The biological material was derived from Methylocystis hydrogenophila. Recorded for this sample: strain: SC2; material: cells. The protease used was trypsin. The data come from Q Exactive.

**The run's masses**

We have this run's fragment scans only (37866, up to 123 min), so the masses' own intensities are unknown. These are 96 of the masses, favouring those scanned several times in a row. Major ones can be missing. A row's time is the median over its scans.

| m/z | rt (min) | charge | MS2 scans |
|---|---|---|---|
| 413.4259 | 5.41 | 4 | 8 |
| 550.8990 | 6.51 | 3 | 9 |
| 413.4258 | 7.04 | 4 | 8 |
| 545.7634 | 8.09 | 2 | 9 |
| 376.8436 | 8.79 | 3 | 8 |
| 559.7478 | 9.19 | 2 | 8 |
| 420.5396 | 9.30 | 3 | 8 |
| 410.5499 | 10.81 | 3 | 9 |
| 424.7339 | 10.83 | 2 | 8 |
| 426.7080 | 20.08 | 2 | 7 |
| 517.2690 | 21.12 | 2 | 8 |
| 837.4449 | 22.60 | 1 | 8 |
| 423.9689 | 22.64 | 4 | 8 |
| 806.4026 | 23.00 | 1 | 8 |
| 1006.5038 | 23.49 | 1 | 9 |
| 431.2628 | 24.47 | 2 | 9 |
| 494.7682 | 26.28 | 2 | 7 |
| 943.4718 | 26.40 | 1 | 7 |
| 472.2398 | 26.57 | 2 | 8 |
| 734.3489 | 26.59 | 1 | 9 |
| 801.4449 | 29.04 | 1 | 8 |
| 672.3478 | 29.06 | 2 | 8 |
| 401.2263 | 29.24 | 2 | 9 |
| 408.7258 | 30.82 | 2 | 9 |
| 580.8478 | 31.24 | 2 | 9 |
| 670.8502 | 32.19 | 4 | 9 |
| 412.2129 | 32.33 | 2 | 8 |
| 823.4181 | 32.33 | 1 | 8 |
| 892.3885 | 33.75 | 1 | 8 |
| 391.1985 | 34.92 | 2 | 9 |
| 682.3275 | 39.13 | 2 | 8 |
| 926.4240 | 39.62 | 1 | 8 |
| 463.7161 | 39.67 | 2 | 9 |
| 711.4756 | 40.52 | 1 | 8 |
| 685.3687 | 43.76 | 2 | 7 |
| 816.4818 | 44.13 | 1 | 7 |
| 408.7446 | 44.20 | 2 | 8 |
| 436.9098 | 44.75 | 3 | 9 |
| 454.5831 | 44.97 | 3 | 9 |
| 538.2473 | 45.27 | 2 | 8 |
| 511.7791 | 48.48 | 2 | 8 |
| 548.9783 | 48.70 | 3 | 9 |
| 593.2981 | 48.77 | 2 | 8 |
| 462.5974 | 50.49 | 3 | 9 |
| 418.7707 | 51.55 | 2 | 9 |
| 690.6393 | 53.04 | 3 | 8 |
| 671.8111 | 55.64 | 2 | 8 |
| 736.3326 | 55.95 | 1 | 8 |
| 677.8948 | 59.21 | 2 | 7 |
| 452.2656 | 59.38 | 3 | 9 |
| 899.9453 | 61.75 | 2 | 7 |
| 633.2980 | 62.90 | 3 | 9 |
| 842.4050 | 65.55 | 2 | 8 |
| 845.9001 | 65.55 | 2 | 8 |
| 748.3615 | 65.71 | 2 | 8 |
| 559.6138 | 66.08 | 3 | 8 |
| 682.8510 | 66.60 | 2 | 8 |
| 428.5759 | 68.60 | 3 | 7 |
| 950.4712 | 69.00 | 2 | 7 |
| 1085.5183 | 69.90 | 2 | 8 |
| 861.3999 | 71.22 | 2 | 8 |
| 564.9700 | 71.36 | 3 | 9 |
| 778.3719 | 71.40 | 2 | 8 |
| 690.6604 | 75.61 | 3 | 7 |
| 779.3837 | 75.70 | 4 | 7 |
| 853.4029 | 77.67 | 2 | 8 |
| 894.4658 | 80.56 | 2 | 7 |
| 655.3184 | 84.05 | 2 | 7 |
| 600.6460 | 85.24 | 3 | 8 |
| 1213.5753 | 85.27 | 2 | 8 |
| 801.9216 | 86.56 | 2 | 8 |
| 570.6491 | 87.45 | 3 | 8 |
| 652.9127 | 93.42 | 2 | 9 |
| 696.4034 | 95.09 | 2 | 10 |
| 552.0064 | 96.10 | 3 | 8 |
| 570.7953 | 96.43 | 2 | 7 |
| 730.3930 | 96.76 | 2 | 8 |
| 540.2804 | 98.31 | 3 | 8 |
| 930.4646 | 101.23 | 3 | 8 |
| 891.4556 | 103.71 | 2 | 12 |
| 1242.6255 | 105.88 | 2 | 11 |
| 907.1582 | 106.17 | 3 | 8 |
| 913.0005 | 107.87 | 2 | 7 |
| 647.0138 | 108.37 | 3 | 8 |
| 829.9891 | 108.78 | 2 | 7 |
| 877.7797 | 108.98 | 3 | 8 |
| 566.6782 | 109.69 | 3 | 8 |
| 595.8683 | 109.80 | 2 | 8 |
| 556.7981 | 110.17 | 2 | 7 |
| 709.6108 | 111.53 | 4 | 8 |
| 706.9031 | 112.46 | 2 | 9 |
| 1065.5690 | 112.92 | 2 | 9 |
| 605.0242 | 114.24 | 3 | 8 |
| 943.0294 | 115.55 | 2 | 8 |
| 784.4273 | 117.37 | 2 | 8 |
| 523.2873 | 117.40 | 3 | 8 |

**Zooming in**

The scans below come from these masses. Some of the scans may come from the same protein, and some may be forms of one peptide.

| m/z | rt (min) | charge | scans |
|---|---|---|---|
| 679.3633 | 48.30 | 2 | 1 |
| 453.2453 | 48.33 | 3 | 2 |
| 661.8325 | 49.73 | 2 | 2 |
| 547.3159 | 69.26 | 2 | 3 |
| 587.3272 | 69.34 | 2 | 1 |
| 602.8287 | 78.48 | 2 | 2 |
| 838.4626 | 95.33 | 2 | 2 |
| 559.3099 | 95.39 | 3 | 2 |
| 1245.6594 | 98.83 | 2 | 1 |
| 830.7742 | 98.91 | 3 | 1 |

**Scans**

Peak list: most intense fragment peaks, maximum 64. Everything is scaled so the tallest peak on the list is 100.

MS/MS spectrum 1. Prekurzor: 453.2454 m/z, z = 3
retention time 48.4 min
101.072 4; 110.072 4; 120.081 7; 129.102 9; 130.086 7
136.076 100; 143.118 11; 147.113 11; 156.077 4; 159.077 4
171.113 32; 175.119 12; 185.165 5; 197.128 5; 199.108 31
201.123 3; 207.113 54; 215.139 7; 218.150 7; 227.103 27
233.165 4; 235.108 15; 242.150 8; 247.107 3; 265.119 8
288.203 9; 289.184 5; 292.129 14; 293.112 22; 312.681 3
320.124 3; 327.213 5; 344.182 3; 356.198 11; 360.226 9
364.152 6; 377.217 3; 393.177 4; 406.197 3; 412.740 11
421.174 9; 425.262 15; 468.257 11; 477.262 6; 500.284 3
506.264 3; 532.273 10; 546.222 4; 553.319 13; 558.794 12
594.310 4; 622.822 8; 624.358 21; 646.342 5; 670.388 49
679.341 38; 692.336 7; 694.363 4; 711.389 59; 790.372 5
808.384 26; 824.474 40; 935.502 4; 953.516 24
Ion assignments:
y1 +R: 175.12
y2 +L: 288.20
y3 +H: 425.26
y4 +Q: 553.32
y5 +A: 624.36
y5 2+: 312.68
y6 +S: 711.39
y6 2+: 356.20
y7 +I: 824.47
y7 2+: 412.74
y8 +E: 953.52
y8 2+: 477.26
y9 2+ +Y: 558.79
y10 2+ +A: 594.31
y11 2+ +G: 622.82
b2 +LG: 171.11
b3 +A: 242.15
y6-NH3: 694.36
y8-H2O: 935.50
y8-H2O 2+: 468.26
a2: 143.12
int. SA: 159.08
int. IS: 201.12
int. AY-CO: 207.11
int. AY: 235.11
int. YE-CO: 265.12
int. GAY: 292.13
int. YE: 293.11
int. AYE: 364.15
int. YEI: 406.20
int. GAYE: 421.17
Q immonium: 101.07
H immonium: 110.07
Y immonium: 136.08
Suggested sequence: LGAYEISAQHLR
Posterior probability: 0.50
Could also be: LGAYELSAQHLR (0.50)
The I/L forms fit the peaks equally well.
From: Tetratricopeptide repeat protein (F7D13_15945, A0ABX6ENG9, Methylocystis rosea)

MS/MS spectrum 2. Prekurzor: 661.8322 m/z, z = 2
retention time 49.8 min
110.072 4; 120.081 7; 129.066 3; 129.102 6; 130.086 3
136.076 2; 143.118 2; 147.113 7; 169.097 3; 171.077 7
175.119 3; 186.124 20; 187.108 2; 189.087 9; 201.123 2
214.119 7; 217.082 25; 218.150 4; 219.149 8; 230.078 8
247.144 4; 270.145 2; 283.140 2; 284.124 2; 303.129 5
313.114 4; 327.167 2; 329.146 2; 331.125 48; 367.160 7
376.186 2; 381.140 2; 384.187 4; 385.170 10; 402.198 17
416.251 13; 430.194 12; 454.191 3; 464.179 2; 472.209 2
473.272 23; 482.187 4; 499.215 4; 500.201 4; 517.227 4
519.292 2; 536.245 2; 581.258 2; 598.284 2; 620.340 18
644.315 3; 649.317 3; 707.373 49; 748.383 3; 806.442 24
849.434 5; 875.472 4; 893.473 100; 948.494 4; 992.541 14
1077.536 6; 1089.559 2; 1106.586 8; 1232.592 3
Ion assignments:
y1 +K: 147.11
y2 +A: 218.15
y4 +PT: 416.25
y5 +G: 473.27
y6 +F: 620.34
y7 +S: 707.37
y8 +V: 806.44
y9 +S: 893.47
y10 +V: 992.54
y11 +N: 1106.59
b2 +TD: 217.08
b3 +N: 331.13
b4 +V: 430.19
b5 +S: 517.23
y1-H2O: 129.10
y1-NH3: 130.09
y2-NH3: 201.12
y11-NH3: 1089.56
b3-H2O: 313.11
b5-H2O: 499.22
b5-NH3: 500.20
b6-H2O: 598.28
a2: 189.09
a3: 303.13
a4: 402.20
int. VS-H2O: 169.10
int. NV-CO: 186.12
int. VS: 187.11
int. NV: 214.12
int. DN: 230.08
int. PTA: 270.15
int. GPTA: 327.17
int. DNV: 329.15
F immonium: 120.08
Suggested sequence: TDNVSVSFGPTAK
Posterior probability: 0.99
From: Tetratricopeptide repeat protein (F7D13_15945, A0ABX6ENG9, Methylocystis rosea)
Likely interfering peptide: FVEVTVTGADSAK, charge 2, m/z 662.34; its peaks: b2 247.14, b3 376.19, y7 649.32, y8 748.38, y9 849.43, y10 948.49, y11 1077.54

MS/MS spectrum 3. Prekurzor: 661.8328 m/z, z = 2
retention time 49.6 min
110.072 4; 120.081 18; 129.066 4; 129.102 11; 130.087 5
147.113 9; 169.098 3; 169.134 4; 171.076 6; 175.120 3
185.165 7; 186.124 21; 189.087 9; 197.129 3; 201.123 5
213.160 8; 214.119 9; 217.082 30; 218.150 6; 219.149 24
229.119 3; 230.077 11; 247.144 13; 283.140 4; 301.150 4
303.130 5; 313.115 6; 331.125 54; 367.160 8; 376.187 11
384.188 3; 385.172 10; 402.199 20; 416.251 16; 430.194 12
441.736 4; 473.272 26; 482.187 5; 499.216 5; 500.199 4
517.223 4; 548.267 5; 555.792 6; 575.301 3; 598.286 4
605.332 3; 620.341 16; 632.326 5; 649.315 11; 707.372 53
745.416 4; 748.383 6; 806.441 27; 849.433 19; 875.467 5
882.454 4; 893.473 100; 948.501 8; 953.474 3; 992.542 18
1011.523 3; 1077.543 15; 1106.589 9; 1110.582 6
Same precursor as scan 2 and at about the same time. The peaks in common include scan 2's y4, y5, y6, y7, y8, y9, y10 and y11.
Ion assignments:
y1 +K: 147.11
y2 +A: 218.15
y4 +PT: 416.25
y5 +G: 473.27
y6 +F: 620.34
y7 +S: 707.37
y8 +V: 806.44
y9 +S: 893.47
y10 +V: 992.54
y11 +N: 1106.59
b2 +TD: 217.08
b3 +N: 331.13
b4 +V: 430.19
b5 +S: 517.22
y1-H2O: 129.10
y1-NH3: 130.09
y2-NH3: 201.12
y9-H2O: 875.47
b3-H2O: 313.12
b5-H2O: 499.22
b5-NH3: 500.20
b6-H2O: 598.29
a2: 189.09
a3: 303.13
a4: 402.20
int. NV-CO: 186.12
int. NV: 214.12
int. DN: 230.08
int. NVS-H2O: 283.14
int. NVS: 301.15
F immonium: 120.08
Suggested sequence: TDNVSVSFGPTAK
Posterior probability: 0.99
From: Tetratricopeptide repeat protein (F7D13_15945, A0ABX6ENG9, Methylocystis rosea)
Likely interfering peptide: FVEVTVTGADSAK, charge 2, m/z 662.34; its peaks: b2 247.14, b3 376.19, y6 548.27, y7 649.32, y8 748.38, y9 849.43, y10 948.50, y11 1077.54

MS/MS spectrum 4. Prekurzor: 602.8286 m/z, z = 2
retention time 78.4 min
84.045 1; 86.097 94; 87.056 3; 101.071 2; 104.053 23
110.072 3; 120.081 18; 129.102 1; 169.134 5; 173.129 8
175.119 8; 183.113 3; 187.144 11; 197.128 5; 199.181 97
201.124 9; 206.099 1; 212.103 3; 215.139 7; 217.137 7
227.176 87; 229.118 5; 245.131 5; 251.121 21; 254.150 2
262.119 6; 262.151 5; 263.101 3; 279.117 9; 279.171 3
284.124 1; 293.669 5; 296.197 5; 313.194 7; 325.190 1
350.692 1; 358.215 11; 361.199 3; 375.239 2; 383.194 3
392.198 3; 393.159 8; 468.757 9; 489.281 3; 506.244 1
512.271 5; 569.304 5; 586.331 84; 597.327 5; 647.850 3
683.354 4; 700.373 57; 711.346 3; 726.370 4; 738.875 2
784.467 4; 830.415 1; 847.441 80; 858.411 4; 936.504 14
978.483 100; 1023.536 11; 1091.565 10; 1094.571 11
Ion assignments:
y1 +R: 175.12
y2 +S: 262.15
y3 +L: 375.24
y4 +N: 489.28
y5 +P: 586.33
y5 2+: 293.67
y6 +N: 700.37
y6 2+: 350.69
y7 +F: 847.44
y8 +M: 978.48
y9 +L: 1091.57
b2 +LL: 227.18
b3 +M: 358.22
b7: 830.42
y5-NH3: 569.30
y6-NH3: 683.35
a2: 199.18
int. LS-CO: 173.13
int. LS-H2O: 183.11
int. LS: 201.12
int. NP: 212.10
int. LM-CO: 217.14
int. LM: 245.13
int. MF-CO: 251.12
int. FN: 262.12
int. MF: 279.12
int. PNL: 325.19
int. LMF: 392.20
int. MFN: 393.16
int. LMFN: 506.24
L/I immonium: 86.10
N immonium: 87.06
M immonium: 104.05
F immonium: 120.08
Suggested sequence: LLMFNPNLSR
Posterior probability: 0.99
From: a variant or close relative of Tetratricopeptide repeat protein (F7D13_15945, A0ABX6ENG9, Methylocystis rosea)

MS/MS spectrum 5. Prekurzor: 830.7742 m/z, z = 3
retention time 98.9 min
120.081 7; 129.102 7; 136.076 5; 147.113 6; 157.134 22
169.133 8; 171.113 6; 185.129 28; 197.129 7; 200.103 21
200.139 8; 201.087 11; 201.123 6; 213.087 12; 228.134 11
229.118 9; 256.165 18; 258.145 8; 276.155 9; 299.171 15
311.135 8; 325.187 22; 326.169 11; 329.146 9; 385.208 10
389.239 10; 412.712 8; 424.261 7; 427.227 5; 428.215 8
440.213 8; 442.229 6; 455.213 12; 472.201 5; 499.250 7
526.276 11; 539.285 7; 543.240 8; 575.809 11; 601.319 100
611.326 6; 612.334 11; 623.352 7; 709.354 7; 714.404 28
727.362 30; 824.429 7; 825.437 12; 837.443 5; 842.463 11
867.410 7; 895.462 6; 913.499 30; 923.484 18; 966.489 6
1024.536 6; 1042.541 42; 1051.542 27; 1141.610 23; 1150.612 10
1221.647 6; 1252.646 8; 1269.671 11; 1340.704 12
Ion assignments:
y1 +K: 147.11
y2 +E: 276.16
y3 +I: 389.24
y5 +PD: 601.32
y6 +L: 714.40
y7 +Q: 842.46
y8 +A: 913.50
y9 +E: 1042.54
y10 +V: 1141.61
y11 +Q: 1269.67
y12 +A: 1340.70
b2 +AL: 185.13
b3 +A: 256.17
b4 +E: 385.21
b5 +G: 442.23
b6 +G: 499.25
b7 +L: 612.33
b8 +D: 727.36
b10 +PV: 923.48
b11 +Q: 1051.54
b12 +V: 1150.61
b13 +A: 1221.65
y1-H2O: 129.10
y2-H2O: 258.15
y7-NH3: 825.44
y9-H2O: 1024.54
y11-NH3: 1252.65
b8-H2O: 709.35
a2: 157.13
int. PV-CO: 169.13
int. GL: 171.11
int. PV: 197.13
int. AQ: 200.10
int. VQ-CO: 200.14
int. AE: 201.09
int. LD-CO: 201.12
int. DP: 213.09
int. VQ: 228.13
int. LD: 229.12
int. QVA: 299.17
int. EAQ-H2O: 311.14
int. PVQ: 325.19
int. LDP: 326.17
int. EAQ: 329.15
int. QVAQ: 427.23
int. AQVE: 428.22
int. DPVQ: 440.21
int. PDIE: 455.21
int. PVQVAQ: 623.35
Suggested sequence: ALAEGGLDPVQVAQVEAQLPDIEK
Posterior probability: 0.99
From: Tetratricopeptide repeat protein (F7D13_15945, A0ABX6ENG9, Methylocystis rosea)

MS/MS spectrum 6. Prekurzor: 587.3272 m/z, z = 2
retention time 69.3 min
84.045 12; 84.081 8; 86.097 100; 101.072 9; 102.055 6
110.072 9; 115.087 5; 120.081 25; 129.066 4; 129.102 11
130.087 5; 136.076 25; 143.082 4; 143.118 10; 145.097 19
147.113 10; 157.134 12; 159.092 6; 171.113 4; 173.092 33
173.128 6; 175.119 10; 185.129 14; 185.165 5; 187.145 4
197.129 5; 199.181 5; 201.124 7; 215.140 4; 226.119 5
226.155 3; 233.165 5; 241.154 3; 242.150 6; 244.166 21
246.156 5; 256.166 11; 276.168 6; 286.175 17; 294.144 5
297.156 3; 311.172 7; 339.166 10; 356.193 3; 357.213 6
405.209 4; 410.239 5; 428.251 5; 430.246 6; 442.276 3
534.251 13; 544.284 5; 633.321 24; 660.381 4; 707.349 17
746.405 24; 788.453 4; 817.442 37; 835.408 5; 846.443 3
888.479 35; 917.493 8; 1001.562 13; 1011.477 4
Ion assignments:
y1 +R: 175.12
y2 +T: 276.17
y3 +E: 405.21
y5 +ID: 633.32
y6 +L: 746.41
y7 +A: 817.44
y8 +A: 888.48
y9 +L: 1001.56
b2 +TA: 173.09
b3 +L: 286.18
b4 +A: 357.21
b5 +A: 428.25
b5-H2O: 410.24
a2: 145.10
int. AA-CO: 115.09
int. AA: 143.08
int. AL-CO: 157.13
int. AL: 185.13
int. ALA: 256.17
E-H2O immonium: 84.05
L/I immonium: 86.10
E immonium: 102.06
Suggested sequence: TALAALIDETR
Posterior probability: 0.99
From: Bifunctional protein PutA (putA, A0ABX6EKB6, Methylocystis rosea)

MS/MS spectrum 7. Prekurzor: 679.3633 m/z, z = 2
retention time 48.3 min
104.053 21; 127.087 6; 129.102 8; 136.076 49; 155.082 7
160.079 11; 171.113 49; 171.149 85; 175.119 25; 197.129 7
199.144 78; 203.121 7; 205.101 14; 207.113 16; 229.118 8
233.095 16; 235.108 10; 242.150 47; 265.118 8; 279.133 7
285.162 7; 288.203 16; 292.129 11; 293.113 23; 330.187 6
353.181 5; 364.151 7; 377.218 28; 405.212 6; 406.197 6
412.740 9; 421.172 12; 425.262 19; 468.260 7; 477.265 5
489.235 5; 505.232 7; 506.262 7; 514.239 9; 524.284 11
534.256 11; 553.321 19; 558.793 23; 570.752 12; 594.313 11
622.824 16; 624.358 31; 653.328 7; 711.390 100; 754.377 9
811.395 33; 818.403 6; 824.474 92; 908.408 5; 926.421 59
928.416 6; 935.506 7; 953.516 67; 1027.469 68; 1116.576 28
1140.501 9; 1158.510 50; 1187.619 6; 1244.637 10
Ion assignments:
y1 +R: 175.12
y2 +L: 288.20
y3 +H: 425.26
y4 +Q: 553.32
y5 +A: 624.36
y6 +S: 711.39
y7 +I: 824.47
y7 2+: 412.74
y8 +E: 953.52
y8 2+: 477.27
y9 +Y: 1116.58
y9 2+: 558.79
y10 +A: 1187.62
y10 2+: 594.31
y11 +G: 1244.64
y11 2+: 622.82
b2 +LG: 171.11
b3 +A: 242.15
b4 +Y: 405.21
b5 +E: 534.26
y8-H2O: 935.51
y8-H2O 2+: 468.26
a4: 377.22
a5: 506.26
int. AY-CO: 207.11
int. AY: 235.11
int. YE-CO: 265.12
int. GAY: 292.13
int. YE: 293.11
int. AYE: 364.15
int. YEI: 406.20
int. GAYE: 421.17
Y immonium: 136.08
Suggested sequence: LGAYEISAQHLR
Posterior probability: 0.50
Could also be: LGAYELSAQHLR (0.50)
The I/L forms fit the peaks equally well.
From: Tetratricopeptide repeat protein (F7D13_15945, A0ABX6ENG9, Methylocystis rosea)
Likely interfering peptide: VVMTDGTEFTTR, charge 2, m/z 678.83; its peaks: b2 199.14, b3 330.19, y4 524.28, y5 653.33, y6 754.38, y7 811.40, y8 926.42, y9 1027.47, y10 1158.51

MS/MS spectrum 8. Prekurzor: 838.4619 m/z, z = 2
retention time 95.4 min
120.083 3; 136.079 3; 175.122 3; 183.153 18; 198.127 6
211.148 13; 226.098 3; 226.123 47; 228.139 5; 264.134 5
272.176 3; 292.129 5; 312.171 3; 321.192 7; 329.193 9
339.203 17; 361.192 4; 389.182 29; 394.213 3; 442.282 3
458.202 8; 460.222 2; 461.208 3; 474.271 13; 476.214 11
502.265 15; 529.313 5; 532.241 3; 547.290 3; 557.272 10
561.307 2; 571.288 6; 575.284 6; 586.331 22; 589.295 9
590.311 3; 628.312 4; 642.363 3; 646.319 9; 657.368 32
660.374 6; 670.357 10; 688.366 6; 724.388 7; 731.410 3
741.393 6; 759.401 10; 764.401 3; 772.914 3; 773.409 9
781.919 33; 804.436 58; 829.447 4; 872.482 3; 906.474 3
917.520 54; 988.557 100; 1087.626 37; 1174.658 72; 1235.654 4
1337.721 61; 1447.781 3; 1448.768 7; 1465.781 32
Ion assignments: none made
Suggested sequence: none found

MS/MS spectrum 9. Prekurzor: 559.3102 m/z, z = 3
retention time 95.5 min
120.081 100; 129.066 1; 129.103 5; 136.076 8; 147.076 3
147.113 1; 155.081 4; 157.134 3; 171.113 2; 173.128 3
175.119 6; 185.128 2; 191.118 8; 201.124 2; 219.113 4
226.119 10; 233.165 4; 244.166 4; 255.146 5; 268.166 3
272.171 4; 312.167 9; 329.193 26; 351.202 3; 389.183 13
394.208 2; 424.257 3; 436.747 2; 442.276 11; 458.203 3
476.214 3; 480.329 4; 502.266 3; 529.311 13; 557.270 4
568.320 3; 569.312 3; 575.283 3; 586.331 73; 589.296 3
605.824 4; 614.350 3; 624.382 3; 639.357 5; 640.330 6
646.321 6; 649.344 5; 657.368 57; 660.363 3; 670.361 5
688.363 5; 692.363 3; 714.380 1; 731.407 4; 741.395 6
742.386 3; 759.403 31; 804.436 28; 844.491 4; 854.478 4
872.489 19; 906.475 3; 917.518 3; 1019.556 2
Ion assignments: none made
Suggested sequence: no confident match

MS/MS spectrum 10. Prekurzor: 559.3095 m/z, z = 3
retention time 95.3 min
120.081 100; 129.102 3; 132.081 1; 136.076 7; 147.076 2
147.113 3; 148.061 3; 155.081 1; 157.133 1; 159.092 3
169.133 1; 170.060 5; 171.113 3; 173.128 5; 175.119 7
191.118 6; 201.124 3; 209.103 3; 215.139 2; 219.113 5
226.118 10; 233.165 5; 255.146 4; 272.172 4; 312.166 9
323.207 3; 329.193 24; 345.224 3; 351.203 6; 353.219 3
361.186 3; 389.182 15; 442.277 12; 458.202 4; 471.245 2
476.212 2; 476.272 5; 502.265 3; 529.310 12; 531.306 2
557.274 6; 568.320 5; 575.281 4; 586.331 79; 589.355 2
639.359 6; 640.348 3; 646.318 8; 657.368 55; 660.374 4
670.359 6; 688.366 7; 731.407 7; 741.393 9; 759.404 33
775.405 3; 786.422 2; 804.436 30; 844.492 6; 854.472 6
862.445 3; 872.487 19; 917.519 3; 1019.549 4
Ion assignments: none made
Suggested sequence: unidentified

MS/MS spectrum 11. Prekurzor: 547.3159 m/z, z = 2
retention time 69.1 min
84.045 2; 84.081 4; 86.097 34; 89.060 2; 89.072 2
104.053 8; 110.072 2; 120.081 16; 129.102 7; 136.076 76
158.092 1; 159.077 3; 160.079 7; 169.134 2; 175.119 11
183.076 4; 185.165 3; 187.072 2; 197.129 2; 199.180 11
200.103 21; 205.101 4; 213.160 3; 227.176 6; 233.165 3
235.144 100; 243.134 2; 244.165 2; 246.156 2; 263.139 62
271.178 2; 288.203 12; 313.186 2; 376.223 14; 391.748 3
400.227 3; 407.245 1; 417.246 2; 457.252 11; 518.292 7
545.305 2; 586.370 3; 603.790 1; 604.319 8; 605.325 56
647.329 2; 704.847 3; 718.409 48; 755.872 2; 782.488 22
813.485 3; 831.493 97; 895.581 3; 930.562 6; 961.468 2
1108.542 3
Ion assignments:
y1 +R: 175.12
y2 +L: 288.20
y3 +E: 417.25
y4 +T: 518.29
y5 +S: 605.33
y6 +L: 718.41
y7 +L: 831.49
y8 +V: 930.56
b2 +YV: 263.14
b3 +L: 376.22
y1-NH3: 158.09
y2-NH3: 271.18
y7-H2O: 813.49
y7-H2O 2+: 407.25
a2: 235.14
int. VL-CO: 185.17
int. LL-CO: 199.18
int. VL: 213.16
int. LL: 227.18
int. EL: 243.13
E-H2O immonium: 84.05
L/I immonium: 86.10
Y immonium: 136.08
Suggested sequence: YVLLSTELR
Posterior probability: 0.99
From: Tetratricopeptide repeat protein (F7D13_15945, A0ABX6ENG9, Methylocystis rosea)

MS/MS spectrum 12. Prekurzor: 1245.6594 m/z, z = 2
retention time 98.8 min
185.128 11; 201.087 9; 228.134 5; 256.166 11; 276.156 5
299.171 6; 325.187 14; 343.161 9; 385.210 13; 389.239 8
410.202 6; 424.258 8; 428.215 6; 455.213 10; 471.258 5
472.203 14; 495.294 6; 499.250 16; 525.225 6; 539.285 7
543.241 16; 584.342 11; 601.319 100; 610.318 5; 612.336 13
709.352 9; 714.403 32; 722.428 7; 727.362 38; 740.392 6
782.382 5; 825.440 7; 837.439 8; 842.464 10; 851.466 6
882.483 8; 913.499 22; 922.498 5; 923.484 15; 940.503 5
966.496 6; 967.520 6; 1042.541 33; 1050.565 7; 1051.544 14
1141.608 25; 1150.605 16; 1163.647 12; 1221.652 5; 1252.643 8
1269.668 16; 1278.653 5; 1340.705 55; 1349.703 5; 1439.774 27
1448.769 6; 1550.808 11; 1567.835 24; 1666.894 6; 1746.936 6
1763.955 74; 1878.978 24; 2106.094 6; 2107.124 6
Same neutral mass as scan 5, at another charge and at about the same time. Shared peaks include scan 5's y5, y6, y7, y8, y9, y10, y11 and y12.
Ion assignments:
y2 +EK: 276.16
y3 +I: 389.24
y5 +PD: 601.32
y6 +L: 714.40
y7 +Q: 842.46
y8 +A: 913.50
y9 +E: 1042.54
y10 +V: 1141.61
y11 +Q: 1269.67
y12 +A: 1340.71
y13 +V: 1439.77
y14 +Q: 1567.84
y15 +V: 1666.89
y16 +P: 1763.96
y16 2+: 882.48
y17 +D: 1878.98
y20 +GGL: 2106.09
b2 +AL: 185.13
b3 +A: 256.17
b4 +E: 385.21
b6 +GG: 499.25
b7 +L: 612.34
b8 +D: 727.36
b10 +PV: 923.48
b11 +Q: 1051.54
b12 +V: 1150.61
b13 +A: 1221.65
b14 +Q: 1349.70
b15 +V: 1448.77
y7-NH3: 825.44
y11-NH3: 1252.64
y14-NH3: 1550.81
y16-NH3: 1746.94
b8-H2O: 709.35
a6: 471.26
a7: 584.34
int. AE: 201.09
int. VQ: 228.13
int. QVA: 299.17
int. PVQ: 325.19
int. GGLD: 343.16
int. PVQV: 424.26
int. AQVE: 428.22
int. PDIE: 455.21
int. PVQVA: 495.29
Suggested sequence: ALAEGGLDPVQVAQVEAQLPDIEK
Posterior probability: 0.99
From: Tetratricopeptide repeat protein (F7D13_15945, A0ABX6ENG9, Methylocystis rosea)

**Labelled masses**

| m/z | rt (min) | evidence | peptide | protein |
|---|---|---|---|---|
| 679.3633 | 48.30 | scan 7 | LGAYEISAQHLR (I or L uncertain) | Tetratricopeptide repeat protein (A0ABX6ENG9) |
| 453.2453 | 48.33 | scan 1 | LGAYEISAQHLR (I or L uncertain) | Tetratricopeptide repeat protein (A0ABX6ENG9) |
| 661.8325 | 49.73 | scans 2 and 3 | TDNVSVSFGPTAK | Tetratricopeptide repeat protein (A0ABX6ENG9) |
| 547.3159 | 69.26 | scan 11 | YVLLSTELR | Tetratricopeptide repeat protein (A0ABX6ENG9) |
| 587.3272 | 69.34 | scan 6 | TALAALIDETR | putA |
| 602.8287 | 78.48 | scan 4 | LLMFNPNLSR | a variant or close relative of Tetratricopeptide repeat protein (A0ABX6ENG9) |
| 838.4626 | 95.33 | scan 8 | unknown | - |
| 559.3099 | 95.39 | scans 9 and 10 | unknown | - |
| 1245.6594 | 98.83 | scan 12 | ALAEGGLDPVQVAQVEAQLPDIEK | Tetratricopeptide repeat protein (A0ABX6ENG9) |
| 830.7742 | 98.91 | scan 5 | ALAEGGLDPVQVAQVEAQLPDIEK | Tetratricopeptide repeat protein (A0ABX6ENG9) |

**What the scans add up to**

- Scans 1, 2, 3, 4, 5, 7, 11 and 12: 5 peptides of Tetratricopeptide repeat protein (F7D13_15945, A0ABX6ENG9, Methylocystis rosea) or of its close relatives.